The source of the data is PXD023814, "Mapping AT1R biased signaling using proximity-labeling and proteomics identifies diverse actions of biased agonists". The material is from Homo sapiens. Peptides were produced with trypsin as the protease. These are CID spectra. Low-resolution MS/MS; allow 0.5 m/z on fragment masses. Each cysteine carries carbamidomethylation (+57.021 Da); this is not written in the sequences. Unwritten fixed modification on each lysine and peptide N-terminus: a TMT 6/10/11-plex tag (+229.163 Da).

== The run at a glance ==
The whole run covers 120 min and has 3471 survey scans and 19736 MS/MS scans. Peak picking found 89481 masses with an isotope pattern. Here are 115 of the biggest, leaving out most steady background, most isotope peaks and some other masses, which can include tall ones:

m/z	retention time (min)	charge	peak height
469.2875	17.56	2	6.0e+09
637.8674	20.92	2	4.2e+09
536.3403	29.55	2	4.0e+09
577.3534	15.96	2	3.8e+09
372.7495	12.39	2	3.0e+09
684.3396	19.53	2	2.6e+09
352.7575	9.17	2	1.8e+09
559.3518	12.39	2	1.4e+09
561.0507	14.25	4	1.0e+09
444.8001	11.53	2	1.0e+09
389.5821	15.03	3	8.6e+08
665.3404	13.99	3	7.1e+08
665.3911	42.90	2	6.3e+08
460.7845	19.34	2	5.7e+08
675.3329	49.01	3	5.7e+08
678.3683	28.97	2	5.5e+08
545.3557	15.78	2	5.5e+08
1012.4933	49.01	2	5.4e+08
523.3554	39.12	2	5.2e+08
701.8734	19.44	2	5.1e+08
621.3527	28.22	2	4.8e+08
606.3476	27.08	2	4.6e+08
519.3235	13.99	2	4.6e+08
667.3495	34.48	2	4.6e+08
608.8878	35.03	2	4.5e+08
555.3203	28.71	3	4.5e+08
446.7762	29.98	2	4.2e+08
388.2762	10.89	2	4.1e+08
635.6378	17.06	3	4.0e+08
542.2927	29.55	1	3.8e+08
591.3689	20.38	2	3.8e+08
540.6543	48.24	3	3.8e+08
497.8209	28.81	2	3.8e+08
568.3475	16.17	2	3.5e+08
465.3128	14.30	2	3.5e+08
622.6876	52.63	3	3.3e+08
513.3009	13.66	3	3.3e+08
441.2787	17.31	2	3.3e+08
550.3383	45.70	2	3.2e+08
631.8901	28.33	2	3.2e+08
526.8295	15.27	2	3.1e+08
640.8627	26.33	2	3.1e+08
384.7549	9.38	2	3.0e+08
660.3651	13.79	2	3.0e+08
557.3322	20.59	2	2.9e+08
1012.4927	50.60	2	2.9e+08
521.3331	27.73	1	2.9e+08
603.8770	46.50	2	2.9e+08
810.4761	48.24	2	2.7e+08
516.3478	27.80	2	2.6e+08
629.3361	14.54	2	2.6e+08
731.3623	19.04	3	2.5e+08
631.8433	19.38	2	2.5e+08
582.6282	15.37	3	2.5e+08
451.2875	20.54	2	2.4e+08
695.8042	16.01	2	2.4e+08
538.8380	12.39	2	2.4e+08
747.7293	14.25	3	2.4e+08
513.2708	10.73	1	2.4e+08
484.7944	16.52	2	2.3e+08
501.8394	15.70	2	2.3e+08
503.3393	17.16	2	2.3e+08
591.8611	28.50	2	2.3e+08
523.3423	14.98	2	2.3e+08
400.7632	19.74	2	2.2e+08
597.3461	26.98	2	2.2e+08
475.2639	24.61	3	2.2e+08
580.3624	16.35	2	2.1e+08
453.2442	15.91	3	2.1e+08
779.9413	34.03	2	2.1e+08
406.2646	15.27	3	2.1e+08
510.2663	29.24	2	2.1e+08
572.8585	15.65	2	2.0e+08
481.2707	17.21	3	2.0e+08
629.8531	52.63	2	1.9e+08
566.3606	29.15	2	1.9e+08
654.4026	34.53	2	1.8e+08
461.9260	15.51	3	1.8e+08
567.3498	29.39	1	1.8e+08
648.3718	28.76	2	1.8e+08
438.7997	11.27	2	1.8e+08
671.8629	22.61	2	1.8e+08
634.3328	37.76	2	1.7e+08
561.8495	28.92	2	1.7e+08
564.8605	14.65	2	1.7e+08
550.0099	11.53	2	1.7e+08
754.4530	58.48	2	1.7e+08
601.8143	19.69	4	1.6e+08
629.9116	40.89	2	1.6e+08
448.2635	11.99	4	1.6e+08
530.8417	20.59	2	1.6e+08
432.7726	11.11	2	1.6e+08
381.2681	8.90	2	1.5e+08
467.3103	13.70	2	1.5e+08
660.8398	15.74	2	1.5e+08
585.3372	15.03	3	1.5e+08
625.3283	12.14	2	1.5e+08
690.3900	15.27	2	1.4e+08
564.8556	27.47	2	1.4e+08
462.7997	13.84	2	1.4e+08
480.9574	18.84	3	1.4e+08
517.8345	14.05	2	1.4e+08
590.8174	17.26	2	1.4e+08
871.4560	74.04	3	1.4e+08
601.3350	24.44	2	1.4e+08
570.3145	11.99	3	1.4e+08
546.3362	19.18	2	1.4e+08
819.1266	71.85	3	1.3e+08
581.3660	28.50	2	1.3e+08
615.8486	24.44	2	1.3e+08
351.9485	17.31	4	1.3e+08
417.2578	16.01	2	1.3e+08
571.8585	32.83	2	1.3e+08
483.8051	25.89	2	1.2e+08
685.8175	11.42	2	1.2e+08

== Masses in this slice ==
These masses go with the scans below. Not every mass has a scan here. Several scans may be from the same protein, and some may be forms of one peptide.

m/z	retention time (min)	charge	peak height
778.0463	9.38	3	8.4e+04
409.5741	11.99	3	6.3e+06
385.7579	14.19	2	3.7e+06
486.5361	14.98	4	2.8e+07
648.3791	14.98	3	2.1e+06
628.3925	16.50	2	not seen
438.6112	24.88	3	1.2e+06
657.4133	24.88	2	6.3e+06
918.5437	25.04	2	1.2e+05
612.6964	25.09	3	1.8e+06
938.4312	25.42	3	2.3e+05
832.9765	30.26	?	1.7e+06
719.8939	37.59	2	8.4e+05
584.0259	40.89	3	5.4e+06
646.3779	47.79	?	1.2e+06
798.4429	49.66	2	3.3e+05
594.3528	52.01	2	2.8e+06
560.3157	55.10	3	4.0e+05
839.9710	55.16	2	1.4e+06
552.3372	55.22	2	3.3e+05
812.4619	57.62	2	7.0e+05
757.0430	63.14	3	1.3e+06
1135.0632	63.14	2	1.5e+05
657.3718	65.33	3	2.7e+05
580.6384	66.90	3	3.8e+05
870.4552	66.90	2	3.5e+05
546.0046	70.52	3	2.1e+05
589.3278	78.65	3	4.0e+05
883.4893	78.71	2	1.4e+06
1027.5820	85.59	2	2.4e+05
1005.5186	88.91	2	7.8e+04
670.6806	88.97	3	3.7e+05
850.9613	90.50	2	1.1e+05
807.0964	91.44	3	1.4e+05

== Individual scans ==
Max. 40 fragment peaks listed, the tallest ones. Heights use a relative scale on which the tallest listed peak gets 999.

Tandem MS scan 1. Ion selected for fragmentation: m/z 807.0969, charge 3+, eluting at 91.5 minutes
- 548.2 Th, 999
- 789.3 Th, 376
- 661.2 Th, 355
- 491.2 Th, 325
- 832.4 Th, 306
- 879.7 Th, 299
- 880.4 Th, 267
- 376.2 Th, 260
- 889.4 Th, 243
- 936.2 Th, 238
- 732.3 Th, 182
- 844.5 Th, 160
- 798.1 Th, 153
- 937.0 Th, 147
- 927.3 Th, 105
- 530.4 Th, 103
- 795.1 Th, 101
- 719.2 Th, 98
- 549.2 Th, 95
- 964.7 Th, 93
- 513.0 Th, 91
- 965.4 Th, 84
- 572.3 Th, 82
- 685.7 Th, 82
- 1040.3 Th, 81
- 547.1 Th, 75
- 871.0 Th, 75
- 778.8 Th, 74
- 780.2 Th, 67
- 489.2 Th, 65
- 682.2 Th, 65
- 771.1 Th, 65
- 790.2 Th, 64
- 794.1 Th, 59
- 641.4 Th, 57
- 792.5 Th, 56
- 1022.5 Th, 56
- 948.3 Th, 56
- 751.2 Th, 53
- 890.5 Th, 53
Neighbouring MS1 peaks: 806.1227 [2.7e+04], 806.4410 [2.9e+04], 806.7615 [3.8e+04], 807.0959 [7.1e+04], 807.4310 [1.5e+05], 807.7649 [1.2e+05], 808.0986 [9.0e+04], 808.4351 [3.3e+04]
Ranked matches:
  N[Deamidated]GVAFLGPPSEAMWALGDK [highly likely]
From: Acetyl-CoA carboxylase 2 (ACACB, O00763)
Peaks accounted for:
ion	m/z
y1	376.2
y2	491.2
y3	548.2
y3 isotope	549.2
b4	572.3
b11-H2O++	641.4
y4	661.2
b12++	685.7
b5	719.2
y5	732.3
b13++	751.2
b6	832.4
b14++	844.5
b15-H2O++	871.0
b15++	879.7
b7	889.4
b7 isotope	890.5
b16-H2O++	927.3
b16++	936.2
b17++	964.7
b18++	1022.5

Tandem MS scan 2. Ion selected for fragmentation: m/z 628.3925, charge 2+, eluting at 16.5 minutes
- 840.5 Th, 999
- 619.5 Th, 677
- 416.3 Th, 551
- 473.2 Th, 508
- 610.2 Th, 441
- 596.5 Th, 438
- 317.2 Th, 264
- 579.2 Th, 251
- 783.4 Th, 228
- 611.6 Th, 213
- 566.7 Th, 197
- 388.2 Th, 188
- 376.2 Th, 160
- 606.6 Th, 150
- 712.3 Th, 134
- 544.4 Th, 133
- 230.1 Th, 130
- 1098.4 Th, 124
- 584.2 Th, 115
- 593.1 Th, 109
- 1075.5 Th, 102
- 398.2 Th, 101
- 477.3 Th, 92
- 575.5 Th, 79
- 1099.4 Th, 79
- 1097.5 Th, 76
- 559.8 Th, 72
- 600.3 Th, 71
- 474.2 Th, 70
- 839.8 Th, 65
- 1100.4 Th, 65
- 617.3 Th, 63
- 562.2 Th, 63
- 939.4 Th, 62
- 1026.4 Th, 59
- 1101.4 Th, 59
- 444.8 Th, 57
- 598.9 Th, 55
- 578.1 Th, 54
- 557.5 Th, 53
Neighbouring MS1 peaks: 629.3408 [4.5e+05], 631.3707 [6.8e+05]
Ranked matches:
  SVPAQAPK [almost certain]
From: Large ribosomal subunit protein eL29 (RPL29, P47914)
Peaks accounted for:
ion	m/z
b1	317.2
y1	376.2
a2	388.2
b2-H2O	398.2
b2	416.3
y2	473.2
y2 isotope	474.2
y3	544.4
b4	584.2
parent-H2O++	619.5
b5	712.3
b6	783.4
y6	840.5
y7	939.4

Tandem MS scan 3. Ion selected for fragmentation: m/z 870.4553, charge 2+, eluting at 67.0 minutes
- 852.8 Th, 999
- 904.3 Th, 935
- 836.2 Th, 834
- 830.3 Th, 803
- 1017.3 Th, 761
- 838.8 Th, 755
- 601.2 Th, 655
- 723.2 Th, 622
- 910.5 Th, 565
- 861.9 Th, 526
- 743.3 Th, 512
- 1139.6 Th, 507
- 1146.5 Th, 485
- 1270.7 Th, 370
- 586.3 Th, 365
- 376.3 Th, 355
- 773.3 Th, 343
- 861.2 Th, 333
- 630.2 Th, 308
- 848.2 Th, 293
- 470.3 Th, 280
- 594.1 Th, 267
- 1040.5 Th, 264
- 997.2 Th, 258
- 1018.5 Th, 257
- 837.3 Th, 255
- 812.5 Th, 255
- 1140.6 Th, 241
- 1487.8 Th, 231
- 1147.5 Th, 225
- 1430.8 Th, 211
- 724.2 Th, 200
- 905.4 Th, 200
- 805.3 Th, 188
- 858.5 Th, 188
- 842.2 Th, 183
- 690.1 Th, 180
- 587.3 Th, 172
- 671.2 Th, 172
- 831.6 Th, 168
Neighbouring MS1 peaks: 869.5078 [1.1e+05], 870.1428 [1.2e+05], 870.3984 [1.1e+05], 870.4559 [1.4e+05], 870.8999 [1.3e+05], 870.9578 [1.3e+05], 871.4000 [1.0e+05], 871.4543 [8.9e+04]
Ranked matches:
  GETLLSPLVMCGPH [almost certain]
From: Tight junction protein 1 (TJP1, Q07157)
Peaks accounted for:
ion	m/z
y4	470.3
y5	601.2
b4	630.2
b5	743.3
b6-H2O	812.5
b6	830.3
parent-H2O++	861.2
y8	910.5
y9	997.2
b8	1040.5
b9	1139.6
b9 isotope	1140.6
b10	1270.7
b11	1430.8
b12	1487.8

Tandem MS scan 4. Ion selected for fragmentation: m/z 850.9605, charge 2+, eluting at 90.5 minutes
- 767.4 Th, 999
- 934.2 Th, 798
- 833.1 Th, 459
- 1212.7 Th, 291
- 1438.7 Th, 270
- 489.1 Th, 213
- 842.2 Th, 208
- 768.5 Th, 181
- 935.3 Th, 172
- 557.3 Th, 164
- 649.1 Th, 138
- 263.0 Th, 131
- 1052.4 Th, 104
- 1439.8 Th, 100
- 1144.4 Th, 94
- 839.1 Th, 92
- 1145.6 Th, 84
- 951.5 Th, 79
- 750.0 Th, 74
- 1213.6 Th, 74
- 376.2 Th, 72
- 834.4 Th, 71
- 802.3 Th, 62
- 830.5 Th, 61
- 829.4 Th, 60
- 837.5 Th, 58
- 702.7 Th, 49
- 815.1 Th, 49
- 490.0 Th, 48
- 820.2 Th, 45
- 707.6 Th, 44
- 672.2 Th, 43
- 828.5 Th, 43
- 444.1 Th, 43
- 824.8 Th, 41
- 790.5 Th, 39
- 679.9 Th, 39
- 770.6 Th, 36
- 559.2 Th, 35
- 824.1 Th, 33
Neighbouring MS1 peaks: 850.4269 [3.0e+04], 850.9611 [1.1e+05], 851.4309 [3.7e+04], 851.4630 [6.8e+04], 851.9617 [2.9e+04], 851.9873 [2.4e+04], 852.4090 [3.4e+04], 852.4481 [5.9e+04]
Ranked matches:
  LTLPIPSTCPEPF [almost certain]
From: Mitogen-activated protein kinase kinase kinase 21 (MAP3K21, Q5TCX8) (or a close relative)
Peaks accounted for:
ion	m/z
y2	263.0
b2	444.1
y4	489.1
y4 isotope	490.0
b3	557.3
y5	649.1
b5	767.4
b5 isotope	768.5
y7	837.5
parent-H2O++	842.2
y8	934.2
y8 isotope	935.3
b7	951.5
b8	1052.4
y10	1144.4
y10 isotope	1145.6
b9	1212.7
b9 isotope	1213.6
b11	1438.7
b11 isotope	1439.8

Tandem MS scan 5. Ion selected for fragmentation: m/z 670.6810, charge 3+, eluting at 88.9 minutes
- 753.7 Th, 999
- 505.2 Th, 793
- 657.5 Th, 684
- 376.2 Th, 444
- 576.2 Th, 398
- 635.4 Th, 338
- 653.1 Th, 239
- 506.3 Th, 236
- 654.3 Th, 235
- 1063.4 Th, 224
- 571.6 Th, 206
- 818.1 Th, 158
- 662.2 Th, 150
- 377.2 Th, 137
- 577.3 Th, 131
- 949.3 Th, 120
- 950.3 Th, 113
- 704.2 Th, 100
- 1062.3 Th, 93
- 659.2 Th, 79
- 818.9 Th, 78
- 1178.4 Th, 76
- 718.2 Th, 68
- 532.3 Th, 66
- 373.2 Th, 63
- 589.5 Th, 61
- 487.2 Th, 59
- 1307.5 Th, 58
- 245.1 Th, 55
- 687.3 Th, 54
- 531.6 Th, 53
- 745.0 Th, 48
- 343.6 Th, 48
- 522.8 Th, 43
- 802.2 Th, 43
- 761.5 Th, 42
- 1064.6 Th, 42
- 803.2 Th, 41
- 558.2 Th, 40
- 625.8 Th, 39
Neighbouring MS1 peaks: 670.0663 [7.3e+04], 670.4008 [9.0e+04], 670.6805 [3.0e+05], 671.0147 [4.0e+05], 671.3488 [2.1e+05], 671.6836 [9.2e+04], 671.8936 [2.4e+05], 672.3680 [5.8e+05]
Ranked matches:
  YFFDFLDEQAEK [almost certain]
From: Plexin-B2 (PLXNB2, O15031)
Peaks accounted for:
ion	m/z
y1	376.2
y1 isotope	377.2
y2-H2O	487.2
y2	505.2
y2 isotope	506.3
y3-H2O	558.2
y3	576.2
y3 isotope	577.3
b7++	589.5
y9-H2O++	653.1
a3	659.2
y9++	662.2
y4	704.2
b10++	753.7
b4	802.2
b11++	818.1
b5	949.3
b6	1062.3

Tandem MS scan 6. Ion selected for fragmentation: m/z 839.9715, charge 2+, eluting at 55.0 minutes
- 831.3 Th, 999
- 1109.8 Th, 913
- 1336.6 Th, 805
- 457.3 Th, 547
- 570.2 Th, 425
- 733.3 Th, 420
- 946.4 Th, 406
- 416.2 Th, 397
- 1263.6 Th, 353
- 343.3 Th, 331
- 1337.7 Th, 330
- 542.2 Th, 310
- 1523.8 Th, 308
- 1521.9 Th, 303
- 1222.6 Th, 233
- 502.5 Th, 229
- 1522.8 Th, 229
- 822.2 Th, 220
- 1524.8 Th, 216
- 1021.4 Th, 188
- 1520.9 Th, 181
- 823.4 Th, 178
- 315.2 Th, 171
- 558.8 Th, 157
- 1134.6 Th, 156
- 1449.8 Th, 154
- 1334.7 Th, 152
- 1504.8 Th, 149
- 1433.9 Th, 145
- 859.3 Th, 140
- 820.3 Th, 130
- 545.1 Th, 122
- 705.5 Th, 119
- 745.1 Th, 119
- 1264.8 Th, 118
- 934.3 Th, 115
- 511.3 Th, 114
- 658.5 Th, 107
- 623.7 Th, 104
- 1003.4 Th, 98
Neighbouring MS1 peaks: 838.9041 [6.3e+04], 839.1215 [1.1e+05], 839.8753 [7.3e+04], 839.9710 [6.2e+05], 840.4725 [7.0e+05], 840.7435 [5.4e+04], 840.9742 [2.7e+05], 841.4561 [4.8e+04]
Ranked matches:
  INIYSNSLEAVAR [almost certain]
From: Phospholipid-transporting ATPase IG (ATP11C, Q8NB49)
Peaks accounted for:
ion	m/z
a1	315.2
b1	343.3
y4	416.2
b2	457.3
a3	542.2
y5	545.1
b3	570.2
y6	658.5
a4	705.5
b4	733.3
b5	820.3
parent-H2O++	831.3
y8	859.3
b6	934.3
y9	946.4
b7-H2O	1003.4
b7	1021.4
b8	1134.6
y11	1222.6
b9	1263.6
b9 isotope	1264.8
b10	1334.7
y12	1336.6
y12 isotope	1337.7
b11	1433.9
b12	1504.8

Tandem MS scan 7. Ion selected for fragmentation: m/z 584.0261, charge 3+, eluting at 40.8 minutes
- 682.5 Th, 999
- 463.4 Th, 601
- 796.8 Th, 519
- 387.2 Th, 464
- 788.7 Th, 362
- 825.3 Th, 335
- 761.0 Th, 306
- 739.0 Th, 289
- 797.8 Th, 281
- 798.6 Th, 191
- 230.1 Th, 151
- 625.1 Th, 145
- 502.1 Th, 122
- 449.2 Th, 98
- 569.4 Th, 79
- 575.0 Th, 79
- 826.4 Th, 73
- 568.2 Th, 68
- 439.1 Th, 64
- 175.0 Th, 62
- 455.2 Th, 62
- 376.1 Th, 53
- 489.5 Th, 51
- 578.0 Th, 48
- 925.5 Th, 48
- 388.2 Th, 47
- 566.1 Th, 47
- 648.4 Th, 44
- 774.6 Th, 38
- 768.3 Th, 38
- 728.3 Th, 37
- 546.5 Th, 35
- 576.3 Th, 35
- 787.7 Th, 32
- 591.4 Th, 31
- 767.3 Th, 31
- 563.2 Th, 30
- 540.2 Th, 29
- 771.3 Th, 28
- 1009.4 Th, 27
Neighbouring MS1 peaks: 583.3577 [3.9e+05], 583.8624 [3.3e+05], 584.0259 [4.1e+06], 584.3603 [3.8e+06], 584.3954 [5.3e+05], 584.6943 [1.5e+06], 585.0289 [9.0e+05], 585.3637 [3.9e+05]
Ranked matches:
  PQLKPPEDIVR [almost certain]
From: Tight junction protein 1 (TJP1, Q07157)
Peaks accounted for:
ion	m/z
y1	175.0
y3	387.2
y3 isotope	388.2
b2	455.2
b4++	463.4
y4	502.1
a3	540.2
b3	568.2
b7++	625.1
y9++	648.4
b8++	682.5
y6	728.3
b9++	739.0
b10++	788.7
y7	825.3
y7 isotope	826.4
b4	925.5

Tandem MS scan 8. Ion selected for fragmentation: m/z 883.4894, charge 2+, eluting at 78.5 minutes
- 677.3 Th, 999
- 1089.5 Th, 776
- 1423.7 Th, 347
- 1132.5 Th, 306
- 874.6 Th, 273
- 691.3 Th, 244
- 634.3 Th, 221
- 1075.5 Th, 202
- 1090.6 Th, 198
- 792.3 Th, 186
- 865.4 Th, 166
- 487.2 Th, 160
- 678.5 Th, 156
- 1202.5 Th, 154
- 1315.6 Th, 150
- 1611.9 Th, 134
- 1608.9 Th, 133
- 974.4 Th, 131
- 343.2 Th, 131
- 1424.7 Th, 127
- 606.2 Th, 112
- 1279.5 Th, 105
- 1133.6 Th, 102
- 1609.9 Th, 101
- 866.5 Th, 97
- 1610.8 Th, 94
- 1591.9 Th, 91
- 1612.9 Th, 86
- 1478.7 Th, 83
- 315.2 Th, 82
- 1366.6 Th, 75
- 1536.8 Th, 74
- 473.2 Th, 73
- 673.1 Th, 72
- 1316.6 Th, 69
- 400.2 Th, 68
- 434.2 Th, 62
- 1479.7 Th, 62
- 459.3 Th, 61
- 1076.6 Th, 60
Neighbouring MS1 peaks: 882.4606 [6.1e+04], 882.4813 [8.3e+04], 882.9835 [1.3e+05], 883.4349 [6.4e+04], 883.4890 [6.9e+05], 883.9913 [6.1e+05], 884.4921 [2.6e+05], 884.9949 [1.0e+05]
Ranked matches:
  IGSFGPGEDLLYLR [almost certain]
From: Acetyl-CoA carboxylase 2 (ACACB, O00763)
Peaks accounted for:
ion	m/z
a1	315.2
b1	343.2
b2	400.2
y3-NH3	434.2
a3	459.3
b3	487.2
a4	606.2
b4	634.3
y5	677.3
b5	691.3
y6	792.3
parent-H2O++	874.6
b8	974.4
y9	1075.5
y9 isotope	1076.6
b9	1089.5
b9 isotope	1090.6
y10	1132.5
y10 isotope	1133.6
b10	1202.5
y11	1279.5
b11	1315.6
b11 isotope	1316.6
y12	1366.6
y13	1423.7
y13 isotope	1424.7
b12	1478.7
b12 isotope	1479.7

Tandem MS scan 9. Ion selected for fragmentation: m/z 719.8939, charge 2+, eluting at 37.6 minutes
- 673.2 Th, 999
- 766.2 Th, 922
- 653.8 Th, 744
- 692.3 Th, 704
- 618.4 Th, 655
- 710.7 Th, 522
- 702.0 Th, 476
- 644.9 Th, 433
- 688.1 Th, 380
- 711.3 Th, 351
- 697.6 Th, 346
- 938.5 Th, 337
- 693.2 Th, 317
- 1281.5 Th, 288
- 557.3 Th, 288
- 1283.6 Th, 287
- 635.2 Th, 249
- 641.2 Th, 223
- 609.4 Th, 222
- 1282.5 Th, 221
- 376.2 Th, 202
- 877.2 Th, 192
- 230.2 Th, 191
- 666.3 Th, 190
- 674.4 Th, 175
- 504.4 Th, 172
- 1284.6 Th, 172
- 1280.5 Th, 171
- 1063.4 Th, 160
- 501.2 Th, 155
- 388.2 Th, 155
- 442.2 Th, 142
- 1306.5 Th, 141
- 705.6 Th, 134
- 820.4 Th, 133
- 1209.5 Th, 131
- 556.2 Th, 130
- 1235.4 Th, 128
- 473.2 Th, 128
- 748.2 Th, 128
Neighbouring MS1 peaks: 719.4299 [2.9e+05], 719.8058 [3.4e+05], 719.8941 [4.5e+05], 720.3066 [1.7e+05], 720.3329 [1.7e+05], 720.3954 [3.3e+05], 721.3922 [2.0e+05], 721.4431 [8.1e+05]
Ranked matches:
  GTIGDMMQK [almost certain]
From: CUE domain-containing protein 2 (CUEDC2, Q9H467)
Peaks accounted for:
ion	m/z
y1	376.2
b2	388.2
a3	473.2
b3	501.2
y2	504.4
y3	635.2
b5	673.2
b5 isotope	674.4
parent-H2O++	710.7
y4	766.2
y6	938.5
b8	1063.4

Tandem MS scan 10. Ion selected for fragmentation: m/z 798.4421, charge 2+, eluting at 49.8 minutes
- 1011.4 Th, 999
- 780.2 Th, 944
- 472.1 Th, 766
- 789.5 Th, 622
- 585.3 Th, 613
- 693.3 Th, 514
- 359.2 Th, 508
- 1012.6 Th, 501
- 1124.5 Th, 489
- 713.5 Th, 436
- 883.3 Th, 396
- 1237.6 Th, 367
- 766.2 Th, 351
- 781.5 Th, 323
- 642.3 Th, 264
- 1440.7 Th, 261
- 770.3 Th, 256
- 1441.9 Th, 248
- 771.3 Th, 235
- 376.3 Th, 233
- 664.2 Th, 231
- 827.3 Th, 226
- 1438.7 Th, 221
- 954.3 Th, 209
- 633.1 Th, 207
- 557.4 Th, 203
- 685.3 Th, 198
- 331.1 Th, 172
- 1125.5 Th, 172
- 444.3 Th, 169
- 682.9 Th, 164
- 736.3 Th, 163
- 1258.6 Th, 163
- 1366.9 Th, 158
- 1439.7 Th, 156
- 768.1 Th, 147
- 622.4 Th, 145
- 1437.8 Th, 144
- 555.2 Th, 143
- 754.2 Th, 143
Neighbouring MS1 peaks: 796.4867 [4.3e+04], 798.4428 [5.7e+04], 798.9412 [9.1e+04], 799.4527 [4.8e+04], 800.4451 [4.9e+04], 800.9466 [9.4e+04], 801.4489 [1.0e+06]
Ranked matches:
  ELIGAGGFGQVYR [almost certain]
From: Mitogen-activated protein kinase kinase kinase 21 (MAP3K21, Q5TCX8)
Peaks accounted for:
ion	m/z
a1	331.1
b1	359.2
a2	444.3
b2	472.1
a3	557.4
b3	585.3
y5	622.4
b4	642.3
a5	685.3
b6	770.3
parent-H2O++	789.5
b7	827.3
y8	883.3
y9	954.3
y10	1011.4
y11	1124.5
y11 isotope	1125.5
y12	1237.6
b11	1258.6

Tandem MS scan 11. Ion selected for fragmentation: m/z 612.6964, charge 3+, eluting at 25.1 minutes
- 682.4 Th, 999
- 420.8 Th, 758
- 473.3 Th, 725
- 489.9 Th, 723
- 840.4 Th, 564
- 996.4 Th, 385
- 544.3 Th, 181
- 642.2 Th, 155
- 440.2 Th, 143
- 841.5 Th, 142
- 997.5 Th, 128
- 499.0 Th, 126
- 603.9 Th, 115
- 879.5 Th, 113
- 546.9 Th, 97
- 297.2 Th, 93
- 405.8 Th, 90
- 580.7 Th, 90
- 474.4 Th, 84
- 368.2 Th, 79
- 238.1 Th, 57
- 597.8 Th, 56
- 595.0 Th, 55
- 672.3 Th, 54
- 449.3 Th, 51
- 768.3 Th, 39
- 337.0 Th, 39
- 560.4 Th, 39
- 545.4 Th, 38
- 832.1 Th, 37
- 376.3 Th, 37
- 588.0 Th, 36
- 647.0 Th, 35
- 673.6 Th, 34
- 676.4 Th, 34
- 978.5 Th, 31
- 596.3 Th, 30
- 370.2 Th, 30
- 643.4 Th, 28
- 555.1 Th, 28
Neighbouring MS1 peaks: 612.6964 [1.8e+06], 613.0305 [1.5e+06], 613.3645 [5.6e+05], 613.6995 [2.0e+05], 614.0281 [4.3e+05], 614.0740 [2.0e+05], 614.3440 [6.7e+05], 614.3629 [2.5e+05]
Against scan 2, the neutral mass is about 580.30 Da heavier. The peaks in common include scan 2's y1, y2, y3 and y6. Shifted by that mass: scan 2's b2 to 996.4 (b9 here).
Ranked matches:
  AQAAAPASVPAQAPK [almost certain]
From: Large ribosomal subunit protein eL29 (RPL29, P47914)
Peaks accounted for:
ion	m/z
y1	376.3
b7++	405.8
y6++	420.8
b8-H2O++	440.2
b8++	449.3
y2	473.3
y2 isotope	474.4
b9-H2O++	489.9
b9++	499.0
y3	544.3
y3 isotope	545.4
y10++	597.8
b5	642.2
b5 isotope	643.4
b12++	647.0
y4	672.3
b13++	682.4
y14++	768.3
y6	840.4
y6 isotope	841.5
b9-H2O	978.5
b9	996.4
b9 isotope	997.5

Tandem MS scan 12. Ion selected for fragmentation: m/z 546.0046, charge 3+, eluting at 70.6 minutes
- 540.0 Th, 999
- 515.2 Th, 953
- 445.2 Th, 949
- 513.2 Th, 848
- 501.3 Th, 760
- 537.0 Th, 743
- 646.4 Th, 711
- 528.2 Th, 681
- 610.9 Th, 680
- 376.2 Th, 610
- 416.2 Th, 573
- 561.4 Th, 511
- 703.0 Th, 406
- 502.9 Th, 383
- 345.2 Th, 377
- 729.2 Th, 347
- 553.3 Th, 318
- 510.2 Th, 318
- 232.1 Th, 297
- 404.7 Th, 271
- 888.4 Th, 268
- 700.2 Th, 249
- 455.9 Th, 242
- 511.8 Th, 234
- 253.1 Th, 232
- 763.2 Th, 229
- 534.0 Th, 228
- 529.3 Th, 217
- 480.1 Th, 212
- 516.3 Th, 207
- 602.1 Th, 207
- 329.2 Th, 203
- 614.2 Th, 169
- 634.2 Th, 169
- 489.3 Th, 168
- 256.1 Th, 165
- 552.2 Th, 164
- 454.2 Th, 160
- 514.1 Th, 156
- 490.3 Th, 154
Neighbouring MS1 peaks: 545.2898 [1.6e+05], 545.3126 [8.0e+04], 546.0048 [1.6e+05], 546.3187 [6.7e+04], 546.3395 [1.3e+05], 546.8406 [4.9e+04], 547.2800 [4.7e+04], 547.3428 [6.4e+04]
Ranked matches:
  AVLPPTVDVVALGR [almost certain]
From: NHS-like protein 3 (NHSL3, Q9P206)
Peaks accounted for:
ion	m/z
y2	232.1
y3	345.2
y4	416.2
b7-H2O++	445.2
b7++	454.2
b8-H2O++	502.9
b8++	511.8
b3	513.2
b3 isotope	514.1
y5	515.2
y5 isotope	516.3
parent-H2O+++	540.0
b9++	561.4
b10-H2O++	602.1
b10++	610.9
y6	614.2
b11++	646.4
b12++	703.0
y7	729.2

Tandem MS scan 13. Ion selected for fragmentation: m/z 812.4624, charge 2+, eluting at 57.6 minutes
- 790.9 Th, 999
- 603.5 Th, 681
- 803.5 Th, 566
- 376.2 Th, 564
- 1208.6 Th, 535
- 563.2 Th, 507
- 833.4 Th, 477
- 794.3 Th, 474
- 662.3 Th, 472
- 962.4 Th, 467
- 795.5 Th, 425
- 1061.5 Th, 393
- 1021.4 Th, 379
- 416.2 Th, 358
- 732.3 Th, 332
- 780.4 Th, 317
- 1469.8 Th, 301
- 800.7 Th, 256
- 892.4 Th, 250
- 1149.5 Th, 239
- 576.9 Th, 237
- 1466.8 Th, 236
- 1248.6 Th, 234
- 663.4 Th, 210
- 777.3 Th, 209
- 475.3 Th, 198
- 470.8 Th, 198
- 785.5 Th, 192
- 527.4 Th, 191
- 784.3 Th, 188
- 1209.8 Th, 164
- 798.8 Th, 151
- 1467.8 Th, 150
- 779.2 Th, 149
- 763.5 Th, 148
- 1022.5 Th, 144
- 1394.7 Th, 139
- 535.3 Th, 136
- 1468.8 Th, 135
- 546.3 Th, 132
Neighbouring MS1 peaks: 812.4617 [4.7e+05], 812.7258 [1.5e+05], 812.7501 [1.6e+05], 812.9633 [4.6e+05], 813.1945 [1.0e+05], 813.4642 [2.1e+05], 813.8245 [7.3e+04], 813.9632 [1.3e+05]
Ranked matches:
  WFVETEGAVK [almost certain]
From: Acetyl-CoA carboxylase 2 (ACACB, O00763)
Peaks accounted for:
ion	m/z
y1	376.2
b1	416.2
y2	475.3
a2	535.3
y3	546.3
b2	563.2
y4	603.5
b3	662.3
b3 isotope	663.4
y5	732.3
parent-H2O++	803.5
y6	833.4
b5	892.4
y7	962.4
b6	1021.4
b6 isotope	1022.5
y8	1061.5
b8	1149.5
y9	1208.6
b9	1248.6

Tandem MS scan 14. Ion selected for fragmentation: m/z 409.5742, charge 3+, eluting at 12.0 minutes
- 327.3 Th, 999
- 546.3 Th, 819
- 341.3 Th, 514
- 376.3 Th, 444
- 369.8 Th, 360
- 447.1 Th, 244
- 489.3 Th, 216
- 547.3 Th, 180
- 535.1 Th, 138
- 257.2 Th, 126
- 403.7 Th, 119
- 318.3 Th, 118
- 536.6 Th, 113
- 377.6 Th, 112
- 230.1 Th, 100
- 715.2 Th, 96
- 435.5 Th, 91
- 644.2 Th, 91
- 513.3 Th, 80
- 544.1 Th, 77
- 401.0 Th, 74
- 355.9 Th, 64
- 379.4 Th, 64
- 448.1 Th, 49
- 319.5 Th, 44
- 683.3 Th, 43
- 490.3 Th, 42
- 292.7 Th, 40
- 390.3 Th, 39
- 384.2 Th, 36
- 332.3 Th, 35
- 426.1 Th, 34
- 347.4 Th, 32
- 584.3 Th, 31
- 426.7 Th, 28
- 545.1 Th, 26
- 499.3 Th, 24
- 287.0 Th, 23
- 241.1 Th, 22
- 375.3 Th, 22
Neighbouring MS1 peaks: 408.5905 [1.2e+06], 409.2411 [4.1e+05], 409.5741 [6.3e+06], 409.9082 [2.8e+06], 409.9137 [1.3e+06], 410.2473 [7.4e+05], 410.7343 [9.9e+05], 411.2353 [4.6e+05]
Ranked matches:
  CGPHGLK [almost certain]
From: Tight junction protein 1 (TJP1, Q07157)
Peaks accounted for:
ion	m/z
b4++	341.3
b5++	369.8
y1	376.3
b1	390.3
parent-H2O+++	403.7
b6++	426.1
b2	447.1
b2 isotope	448.1
y2	489.3
y2 isotope	490.3
b3	544.1
b3 isotope	545.1
y3	546.3
y3 isotope	547.3
y4	683.3

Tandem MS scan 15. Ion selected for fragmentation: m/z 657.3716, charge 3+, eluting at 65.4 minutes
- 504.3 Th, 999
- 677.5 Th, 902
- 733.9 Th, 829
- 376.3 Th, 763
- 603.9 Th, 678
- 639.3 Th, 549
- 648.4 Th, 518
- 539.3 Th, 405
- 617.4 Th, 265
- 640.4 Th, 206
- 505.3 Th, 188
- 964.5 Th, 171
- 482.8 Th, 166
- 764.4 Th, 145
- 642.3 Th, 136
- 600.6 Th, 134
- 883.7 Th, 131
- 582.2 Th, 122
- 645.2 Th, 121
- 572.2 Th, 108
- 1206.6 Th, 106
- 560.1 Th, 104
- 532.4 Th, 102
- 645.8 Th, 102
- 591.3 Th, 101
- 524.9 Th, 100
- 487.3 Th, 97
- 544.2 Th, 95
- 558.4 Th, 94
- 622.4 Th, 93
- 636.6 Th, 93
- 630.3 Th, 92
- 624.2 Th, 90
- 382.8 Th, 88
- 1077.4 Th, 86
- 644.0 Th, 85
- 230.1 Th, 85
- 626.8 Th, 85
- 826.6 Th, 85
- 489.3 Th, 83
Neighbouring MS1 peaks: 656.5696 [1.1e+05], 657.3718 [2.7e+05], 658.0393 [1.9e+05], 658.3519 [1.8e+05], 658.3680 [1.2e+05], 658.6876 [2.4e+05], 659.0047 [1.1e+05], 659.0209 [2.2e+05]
Ranked matches:
  TFTQQEIEFLQK [almost certain]
From: Arf-GAP domain and FG repeat-containing protein 1 (AGFG1, P52594)
Peaks accounted for:
ion	m/z
y1	376.3
y4++	382.8
b6++	482.8
y2-NH3	487.3
y2	504.3
y2 isotope	505.3
b7++	539.3
b8++	603.9
y3	617.4
b9++	677.5
b10++	733.9
y4	764.4
b6	964.5
b7	1077.4
b8	1206.6

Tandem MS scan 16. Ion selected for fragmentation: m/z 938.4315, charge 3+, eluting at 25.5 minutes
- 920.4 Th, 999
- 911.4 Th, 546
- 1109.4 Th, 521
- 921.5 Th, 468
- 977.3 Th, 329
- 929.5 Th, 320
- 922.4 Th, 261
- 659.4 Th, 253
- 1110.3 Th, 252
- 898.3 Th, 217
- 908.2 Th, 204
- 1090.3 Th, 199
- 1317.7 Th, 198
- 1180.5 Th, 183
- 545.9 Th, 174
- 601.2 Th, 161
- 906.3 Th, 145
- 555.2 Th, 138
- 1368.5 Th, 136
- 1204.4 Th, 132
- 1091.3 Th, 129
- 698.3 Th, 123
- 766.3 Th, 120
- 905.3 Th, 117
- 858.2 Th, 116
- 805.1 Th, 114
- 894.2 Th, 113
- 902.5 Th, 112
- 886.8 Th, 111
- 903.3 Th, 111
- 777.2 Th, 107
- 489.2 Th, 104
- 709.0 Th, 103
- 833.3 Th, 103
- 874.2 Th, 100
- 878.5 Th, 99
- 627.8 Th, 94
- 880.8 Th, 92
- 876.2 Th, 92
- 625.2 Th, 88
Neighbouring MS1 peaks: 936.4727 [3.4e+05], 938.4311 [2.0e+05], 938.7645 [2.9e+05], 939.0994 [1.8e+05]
Ranked matches:
  ECEEEAINIQSTAPEEEHESPR [highly likely]
From: Utrophin (UTRN, P46939)
Peaks accounted for:
ion	m/z
y9++	555.2
y5	625.2
b4	777.2
y14++	805.1
b5	906.3
b6	977.3
b7	1090.3
b7 isotope	1091.3
y9	1109.4
y9 isotope	1110.3
y10	1180.5
b8	1204.4
b9	1317.7
y12	1368.5

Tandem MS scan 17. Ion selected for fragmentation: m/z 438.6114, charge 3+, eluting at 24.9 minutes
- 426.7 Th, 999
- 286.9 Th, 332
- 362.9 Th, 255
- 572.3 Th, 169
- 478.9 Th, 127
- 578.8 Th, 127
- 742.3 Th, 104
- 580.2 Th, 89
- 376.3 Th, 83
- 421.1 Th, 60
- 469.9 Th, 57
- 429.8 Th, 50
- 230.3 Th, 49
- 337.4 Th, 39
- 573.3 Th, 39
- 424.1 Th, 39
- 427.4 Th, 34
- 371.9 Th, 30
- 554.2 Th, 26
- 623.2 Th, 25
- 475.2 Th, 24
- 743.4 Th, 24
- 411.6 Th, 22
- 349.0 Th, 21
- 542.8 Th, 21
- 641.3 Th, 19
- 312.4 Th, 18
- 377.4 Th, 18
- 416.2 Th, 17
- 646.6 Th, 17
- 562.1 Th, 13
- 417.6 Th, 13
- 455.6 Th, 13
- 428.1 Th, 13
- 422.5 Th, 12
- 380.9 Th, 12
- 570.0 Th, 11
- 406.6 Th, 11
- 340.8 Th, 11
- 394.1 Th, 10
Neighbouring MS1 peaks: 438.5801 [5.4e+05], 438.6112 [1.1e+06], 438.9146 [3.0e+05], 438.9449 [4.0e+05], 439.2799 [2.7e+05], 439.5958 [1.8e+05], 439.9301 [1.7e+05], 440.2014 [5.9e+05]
Ranked matches:
  PGAVSTPVK [almost certain]
From: Tight junction protein 1 (TJP1, Q07157)
Peaks accounted for:
ion	m/z
y3++	286.9
y1	376.3
y1 isotope	377.4
b8++	469.9
y2	475.2
b4	554.2
y3	572.3
y3 isotope	573.3
b5	641.3
b6	742.3

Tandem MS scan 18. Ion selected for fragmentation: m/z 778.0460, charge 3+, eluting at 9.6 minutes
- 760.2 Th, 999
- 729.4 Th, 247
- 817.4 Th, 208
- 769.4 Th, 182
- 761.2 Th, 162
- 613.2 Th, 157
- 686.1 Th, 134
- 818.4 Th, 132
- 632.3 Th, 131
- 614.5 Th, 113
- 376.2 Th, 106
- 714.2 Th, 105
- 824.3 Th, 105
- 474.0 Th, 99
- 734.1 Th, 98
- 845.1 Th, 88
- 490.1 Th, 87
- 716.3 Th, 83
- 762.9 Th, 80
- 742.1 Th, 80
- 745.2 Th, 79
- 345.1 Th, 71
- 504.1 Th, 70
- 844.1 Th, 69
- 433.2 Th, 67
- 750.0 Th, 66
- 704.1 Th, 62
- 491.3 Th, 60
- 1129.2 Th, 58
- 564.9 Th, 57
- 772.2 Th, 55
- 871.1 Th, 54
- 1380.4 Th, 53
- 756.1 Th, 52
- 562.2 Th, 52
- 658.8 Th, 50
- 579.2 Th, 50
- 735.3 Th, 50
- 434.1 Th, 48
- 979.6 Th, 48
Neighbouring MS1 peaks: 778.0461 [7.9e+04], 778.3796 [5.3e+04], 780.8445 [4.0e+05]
Ranked matches:
  DEPDNAQEYSHGQQQK [almost certain]
From: Zinc finger MYM-type protein 4 (ZMYM4, Q5VZL5)
Peaks accounted for:
ion	m/z
b1	345.1
y1	376.2
b2	474.0
y2	504.1
b8++	564.9
y14-H2O+++ or y14-NH3+++	614.5
y3	632.3
b4	686.1
y4	760.2
y4 isotope	761.2
y5	817.4
y5 isotope	818.4
y12++	824.3

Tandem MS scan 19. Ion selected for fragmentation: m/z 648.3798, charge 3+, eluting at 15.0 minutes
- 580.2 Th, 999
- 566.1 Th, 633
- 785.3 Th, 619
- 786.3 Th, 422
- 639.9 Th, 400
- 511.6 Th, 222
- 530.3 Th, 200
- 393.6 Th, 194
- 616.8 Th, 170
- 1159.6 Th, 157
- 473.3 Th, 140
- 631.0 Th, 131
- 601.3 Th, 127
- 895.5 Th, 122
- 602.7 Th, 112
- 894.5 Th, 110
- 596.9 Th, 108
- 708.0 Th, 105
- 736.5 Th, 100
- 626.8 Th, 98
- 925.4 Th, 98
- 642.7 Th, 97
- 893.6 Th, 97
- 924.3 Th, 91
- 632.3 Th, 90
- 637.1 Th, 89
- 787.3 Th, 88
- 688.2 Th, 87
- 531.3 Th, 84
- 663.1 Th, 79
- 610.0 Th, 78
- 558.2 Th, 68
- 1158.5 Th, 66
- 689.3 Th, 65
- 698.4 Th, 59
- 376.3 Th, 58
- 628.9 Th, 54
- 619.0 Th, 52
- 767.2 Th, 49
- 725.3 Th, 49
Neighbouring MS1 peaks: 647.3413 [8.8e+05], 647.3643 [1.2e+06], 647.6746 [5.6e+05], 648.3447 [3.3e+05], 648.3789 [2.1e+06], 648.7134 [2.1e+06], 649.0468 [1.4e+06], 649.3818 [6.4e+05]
Ranked matches:
  LRPEAQPHPSAGPK [almost certain]
From: Tight junction protein 1 (TJP1, Q07157)
Peaks accounted for:
ion	m/z
y1	376.3
y2	473.3
b7++	511.6
y3	530.3
y3 isotope	531.3
b8++	580.2
y4	601.3
y10++	610.0
parent-H2O+++	642.7
b10-H2O++	663.1
y5	688.2
b11-H2O++	698.4
b4	725.3
y6	785.3
b6	924.3
b8	1158.5

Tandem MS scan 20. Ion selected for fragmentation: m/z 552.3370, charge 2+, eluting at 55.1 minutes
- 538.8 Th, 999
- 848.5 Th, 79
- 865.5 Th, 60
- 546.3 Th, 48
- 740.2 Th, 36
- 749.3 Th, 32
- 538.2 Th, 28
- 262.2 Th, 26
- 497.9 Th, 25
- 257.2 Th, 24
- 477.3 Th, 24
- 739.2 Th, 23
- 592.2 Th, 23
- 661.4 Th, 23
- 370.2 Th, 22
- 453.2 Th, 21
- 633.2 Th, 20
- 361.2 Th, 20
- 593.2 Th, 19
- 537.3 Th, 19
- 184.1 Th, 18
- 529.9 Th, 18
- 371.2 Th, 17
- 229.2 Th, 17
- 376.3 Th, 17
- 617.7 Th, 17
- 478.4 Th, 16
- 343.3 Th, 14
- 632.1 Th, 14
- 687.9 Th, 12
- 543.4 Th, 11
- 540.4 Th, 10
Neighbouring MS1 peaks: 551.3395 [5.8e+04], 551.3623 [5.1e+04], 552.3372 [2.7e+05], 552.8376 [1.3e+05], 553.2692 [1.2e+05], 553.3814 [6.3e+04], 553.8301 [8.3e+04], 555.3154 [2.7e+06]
Ranked matches: unknown

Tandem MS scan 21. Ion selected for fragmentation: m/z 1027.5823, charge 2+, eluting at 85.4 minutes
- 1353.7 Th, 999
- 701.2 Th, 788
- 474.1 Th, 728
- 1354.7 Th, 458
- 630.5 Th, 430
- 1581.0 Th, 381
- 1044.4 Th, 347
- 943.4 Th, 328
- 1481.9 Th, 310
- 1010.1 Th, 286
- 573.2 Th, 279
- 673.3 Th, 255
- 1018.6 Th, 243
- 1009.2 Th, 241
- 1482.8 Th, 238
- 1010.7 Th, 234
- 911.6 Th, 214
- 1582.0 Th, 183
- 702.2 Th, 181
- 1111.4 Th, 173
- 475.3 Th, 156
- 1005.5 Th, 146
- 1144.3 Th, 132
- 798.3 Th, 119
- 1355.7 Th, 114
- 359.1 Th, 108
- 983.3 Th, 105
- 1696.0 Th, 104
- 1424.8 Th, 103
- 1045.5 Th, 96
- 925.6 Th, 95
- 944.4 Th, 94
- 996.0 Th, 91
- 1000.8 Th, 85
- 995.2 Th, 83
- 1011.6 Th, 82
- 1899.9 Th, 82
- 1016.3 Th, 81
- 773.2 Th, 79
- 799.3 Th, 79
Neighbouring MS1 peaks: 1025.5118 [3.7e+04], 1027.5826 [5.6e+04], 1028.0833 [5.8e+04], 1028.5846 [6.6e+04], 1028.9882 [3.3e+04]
Ranked matches:
  EDVGAPLVTPSLLQMVR [almost certain]
From: NHS-like protein 3 (NHSL3, Q9P206)
Peaks accounted for:
ion	m/z
b1	359.1
b2	474.1
b2 isotope	475.3
b3	573.2
b4	630.5
a5	673.3
b5	701.2
b5 isotope	702.2
b6	798.3
b6 isotope	799.3
b7	911.6
y8	943.4
y8 isotope	944.4
b8	1010.7
b8 isotope	1011.6
parent-H2O++	1018.6
y9	1044.4
y9 isotope	1045.5
b9	1111.4
y12	1353.7
y12 isotope	1354.7
y13	1424.8
y14	1481.9
y14 isotope	1482.8
y15	1581.0
y15 isotope	1582.0
y16	1696.0

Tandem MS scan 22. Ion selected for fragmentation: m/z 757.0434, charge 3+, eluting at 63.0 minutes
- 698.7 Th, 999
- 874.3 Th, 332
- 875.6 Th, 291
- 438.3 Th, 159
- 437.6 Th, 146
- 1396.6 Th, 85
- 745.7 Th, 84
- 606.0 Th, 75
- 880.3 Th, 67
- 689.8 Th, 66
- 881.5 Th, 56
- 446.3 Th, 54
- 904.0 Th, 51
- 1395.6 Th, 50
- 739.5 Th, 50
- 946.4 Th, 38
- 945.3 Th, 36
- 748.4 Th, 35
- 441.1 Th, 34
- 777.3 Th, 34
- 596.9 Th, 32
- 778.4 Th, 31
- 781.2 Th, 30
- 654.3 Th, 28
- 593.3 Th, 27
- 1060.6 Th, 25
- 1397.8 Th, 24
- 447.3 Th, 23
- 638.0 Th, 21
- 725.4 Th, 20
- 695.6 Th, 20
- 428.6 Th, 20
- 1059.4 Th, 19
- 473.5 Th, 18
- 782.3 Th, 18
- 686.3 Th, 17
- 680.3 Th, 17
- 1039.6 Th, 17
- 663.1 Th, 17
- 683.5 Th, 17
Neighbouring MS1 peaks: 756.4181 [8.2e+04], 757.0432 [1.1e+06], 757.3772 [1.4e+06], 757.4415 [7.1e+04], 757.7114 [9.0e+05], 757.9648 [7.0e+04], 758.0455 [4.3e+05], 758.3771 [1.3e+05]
Ranked matches:
  SMFDAVDQSNAPPSFGTLR [almost certain]
From: Apoptosis-stimulating of p53 protein 2 (TP53BP2, Q13625)
Peaks accounted for:
ion	m/z
y8++	437.6
y4	446.3
y4 isotope	447.3
y5	593.3
y12++	638.0
y6	680.3
b11++	698.7
y7	777.3
b5	781.2
b5 isotope	782.3
y8	874.3
b6	880.3
y9	945.3
y10	1059.4
b11	1395.6

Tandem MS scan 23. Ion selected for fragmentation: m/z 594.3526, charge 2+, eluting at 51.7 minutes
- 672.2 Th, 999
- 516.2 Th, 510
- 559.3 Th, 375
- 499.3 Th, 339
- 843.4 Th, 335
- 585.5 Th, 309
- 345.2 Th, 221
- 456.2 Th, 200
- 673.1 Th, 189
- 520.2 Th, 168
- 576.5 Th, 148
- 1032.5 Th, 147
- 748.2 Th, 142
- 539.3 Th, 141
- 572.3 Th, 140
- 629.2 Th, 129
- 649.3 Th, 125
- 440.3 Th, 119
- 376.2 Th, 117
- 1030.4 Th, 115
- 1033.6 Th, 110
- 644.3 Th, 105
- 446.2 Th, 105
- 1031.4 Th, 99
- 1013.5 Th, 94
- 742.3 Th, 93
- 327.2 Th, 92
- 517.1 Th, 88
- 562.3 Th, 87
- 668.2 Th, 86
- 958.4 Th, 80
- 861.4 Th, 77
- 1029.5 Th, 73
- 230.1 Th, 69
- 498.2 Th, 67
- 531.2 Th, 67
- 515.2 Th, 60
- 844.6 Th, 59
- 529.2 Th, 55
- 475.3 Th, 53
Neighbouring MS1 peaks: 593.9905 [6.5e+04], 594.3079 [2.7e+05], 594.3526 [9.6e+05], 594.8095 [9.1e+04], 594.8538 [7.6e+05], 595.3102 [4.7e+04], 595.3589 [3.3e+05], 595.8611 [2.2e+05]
Ranked matches:
  DTLLPPFR [almost certain]
From: Apoptosis-stimulating of p53 protein 2 (TP53BP2, Q13625)
Peaks accounted for:
ion	m/z
b1	345.2
b2	446.2
y4-H2O	498.2
y4	516.2
y4 isotope	517.1
a3	531.2
b3	559.3
parent-H2O++	585.5
y5	629.2
a4	644.3
b4	672.2
b4 isotope	673.1
y6	742.3
y7	843.4
y7 isotope	844.6
b7	1013.5

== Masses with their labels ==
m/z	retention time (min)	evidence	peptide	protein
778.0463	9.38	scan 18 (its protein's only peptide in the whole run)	DEPDNAQEYSHGQQQK	ZMYM4 (rests on one peptide)
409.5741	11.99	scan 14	CGPHGLK	TJP1
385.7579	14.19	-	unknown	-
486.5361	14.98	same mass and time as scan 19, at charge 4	LRPEAQPHPSAGPK	TJP1
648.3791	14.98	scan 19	LRPEAQPHPSAGPK	TJP1
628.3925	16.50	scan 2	SVPAQAPK	RPL29
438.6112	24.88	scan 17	PGAVSTPVK	TJP1
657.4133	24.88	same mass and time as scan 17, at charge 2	PGAVSTPVK	TJP1
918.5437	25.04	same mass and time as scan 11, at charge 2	AQAAAPASVPAQAPK	RPL29
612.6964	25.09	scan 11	AQAAAPASVPAQAPK	RPL29
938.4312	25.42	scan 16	ECEEEAINIQSTAPEEEHESPR	UTRN
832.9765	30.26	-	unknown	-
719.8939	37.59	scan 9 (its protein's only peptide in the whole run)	GTIGDMMQK	CUEDC2 (rests on one peptide)
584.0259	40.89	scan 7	PQLKPPEDIVR	TJP1
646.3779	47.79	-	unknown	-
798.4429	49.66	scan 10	ELIGAGGFGQVYR	MAP3K21
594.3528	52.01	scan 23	DTLLPPFR	TP53BP2
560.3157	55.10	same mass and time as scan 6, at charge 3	INIYSNSLEAVAR	ATP11C
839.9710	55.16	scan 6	INIYSNSLEAVAR	ATP11C
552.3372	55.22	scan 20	unknown	-
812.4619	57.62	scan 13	WFVETEGAVK	ACACB
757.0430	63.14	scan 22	SMFDAVDQSNAPPSFGTLR	TP53BP2
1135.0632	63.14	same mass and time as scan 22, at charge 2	SMFDAVDQSNAPPSFGTLR	TP53BP2
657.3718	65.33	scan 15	TFTQQEIEFLQK	AGFG1
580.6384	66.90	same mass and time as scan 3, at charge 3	GETLLSPLVMCGPH	TJP1
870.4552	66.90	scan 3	GETLLSPLVMCGPH	TJP1
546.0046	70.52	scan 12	AVLPPTVDVVALGR	NHSL3
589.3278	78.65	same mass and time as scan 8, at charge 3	IGSFGPGEDLLYLR	ACACB
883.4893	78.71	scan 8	IGSFGPGEDLLYLR	ACACB
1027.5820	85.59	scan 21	EDVGAPLVTPSLLQMVR	NHSL3
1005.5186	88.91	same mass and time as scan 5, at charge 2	YFFDFLDEQAEK	PLXNB2
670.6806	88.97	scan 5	YFFDFLDEQAEK	PLXNB2
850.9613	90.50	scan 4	LTLPIPSTCPEPF	MAP3K21 (or a close relative)
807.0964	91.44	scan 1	N[Deamidated]GVAFLGPPSEAMWALGDK	ACACB

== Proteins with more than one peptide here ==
- Scans 1, 8 and 13: 3 peptides of Acetyl-CoA carboxylase 2 (ACACB, O00763). These scans cover residues 367-385, 1799-1812 and 2362-2371 of its 2458 residues.
- Scans 2 and 11: 2 peptides of Large ribosomal subunit protein eL29 (RPL29, P47914). These scans cover residues 135-149 of its 159 residues.
- Scans 3, 7, 14, 17 and 19: 5 peptides of Tight junction protein 1 (TJP1, Q07157). These scans cover residues 349-357, 1171-1184, 1332-1342 and 1690-1706 of its 1748 residues.
- Scans 4 and 10: 2 peptides of Mitogen-activated protein kinase kinase kinase 21 (MAP3K21, Q5TCX8). These scans cover residues 128-140 and 361-373 of its 1036 residues. 1 of the peptides could also come from a close relative.
- Scans 12 and 21: 2 peptides of NHS-like protein 3 (NHSL3, Q9P206). These scans cover residues 299-312 and 813-829 of its 1035 residues.
- Scans 22 and 23: 2 peptides of Apoptosis-stimulating of p53 protein 2 (TP53BP2, Q13625). These scans cover residues 458-476 and 592-599 of its 1128 residues.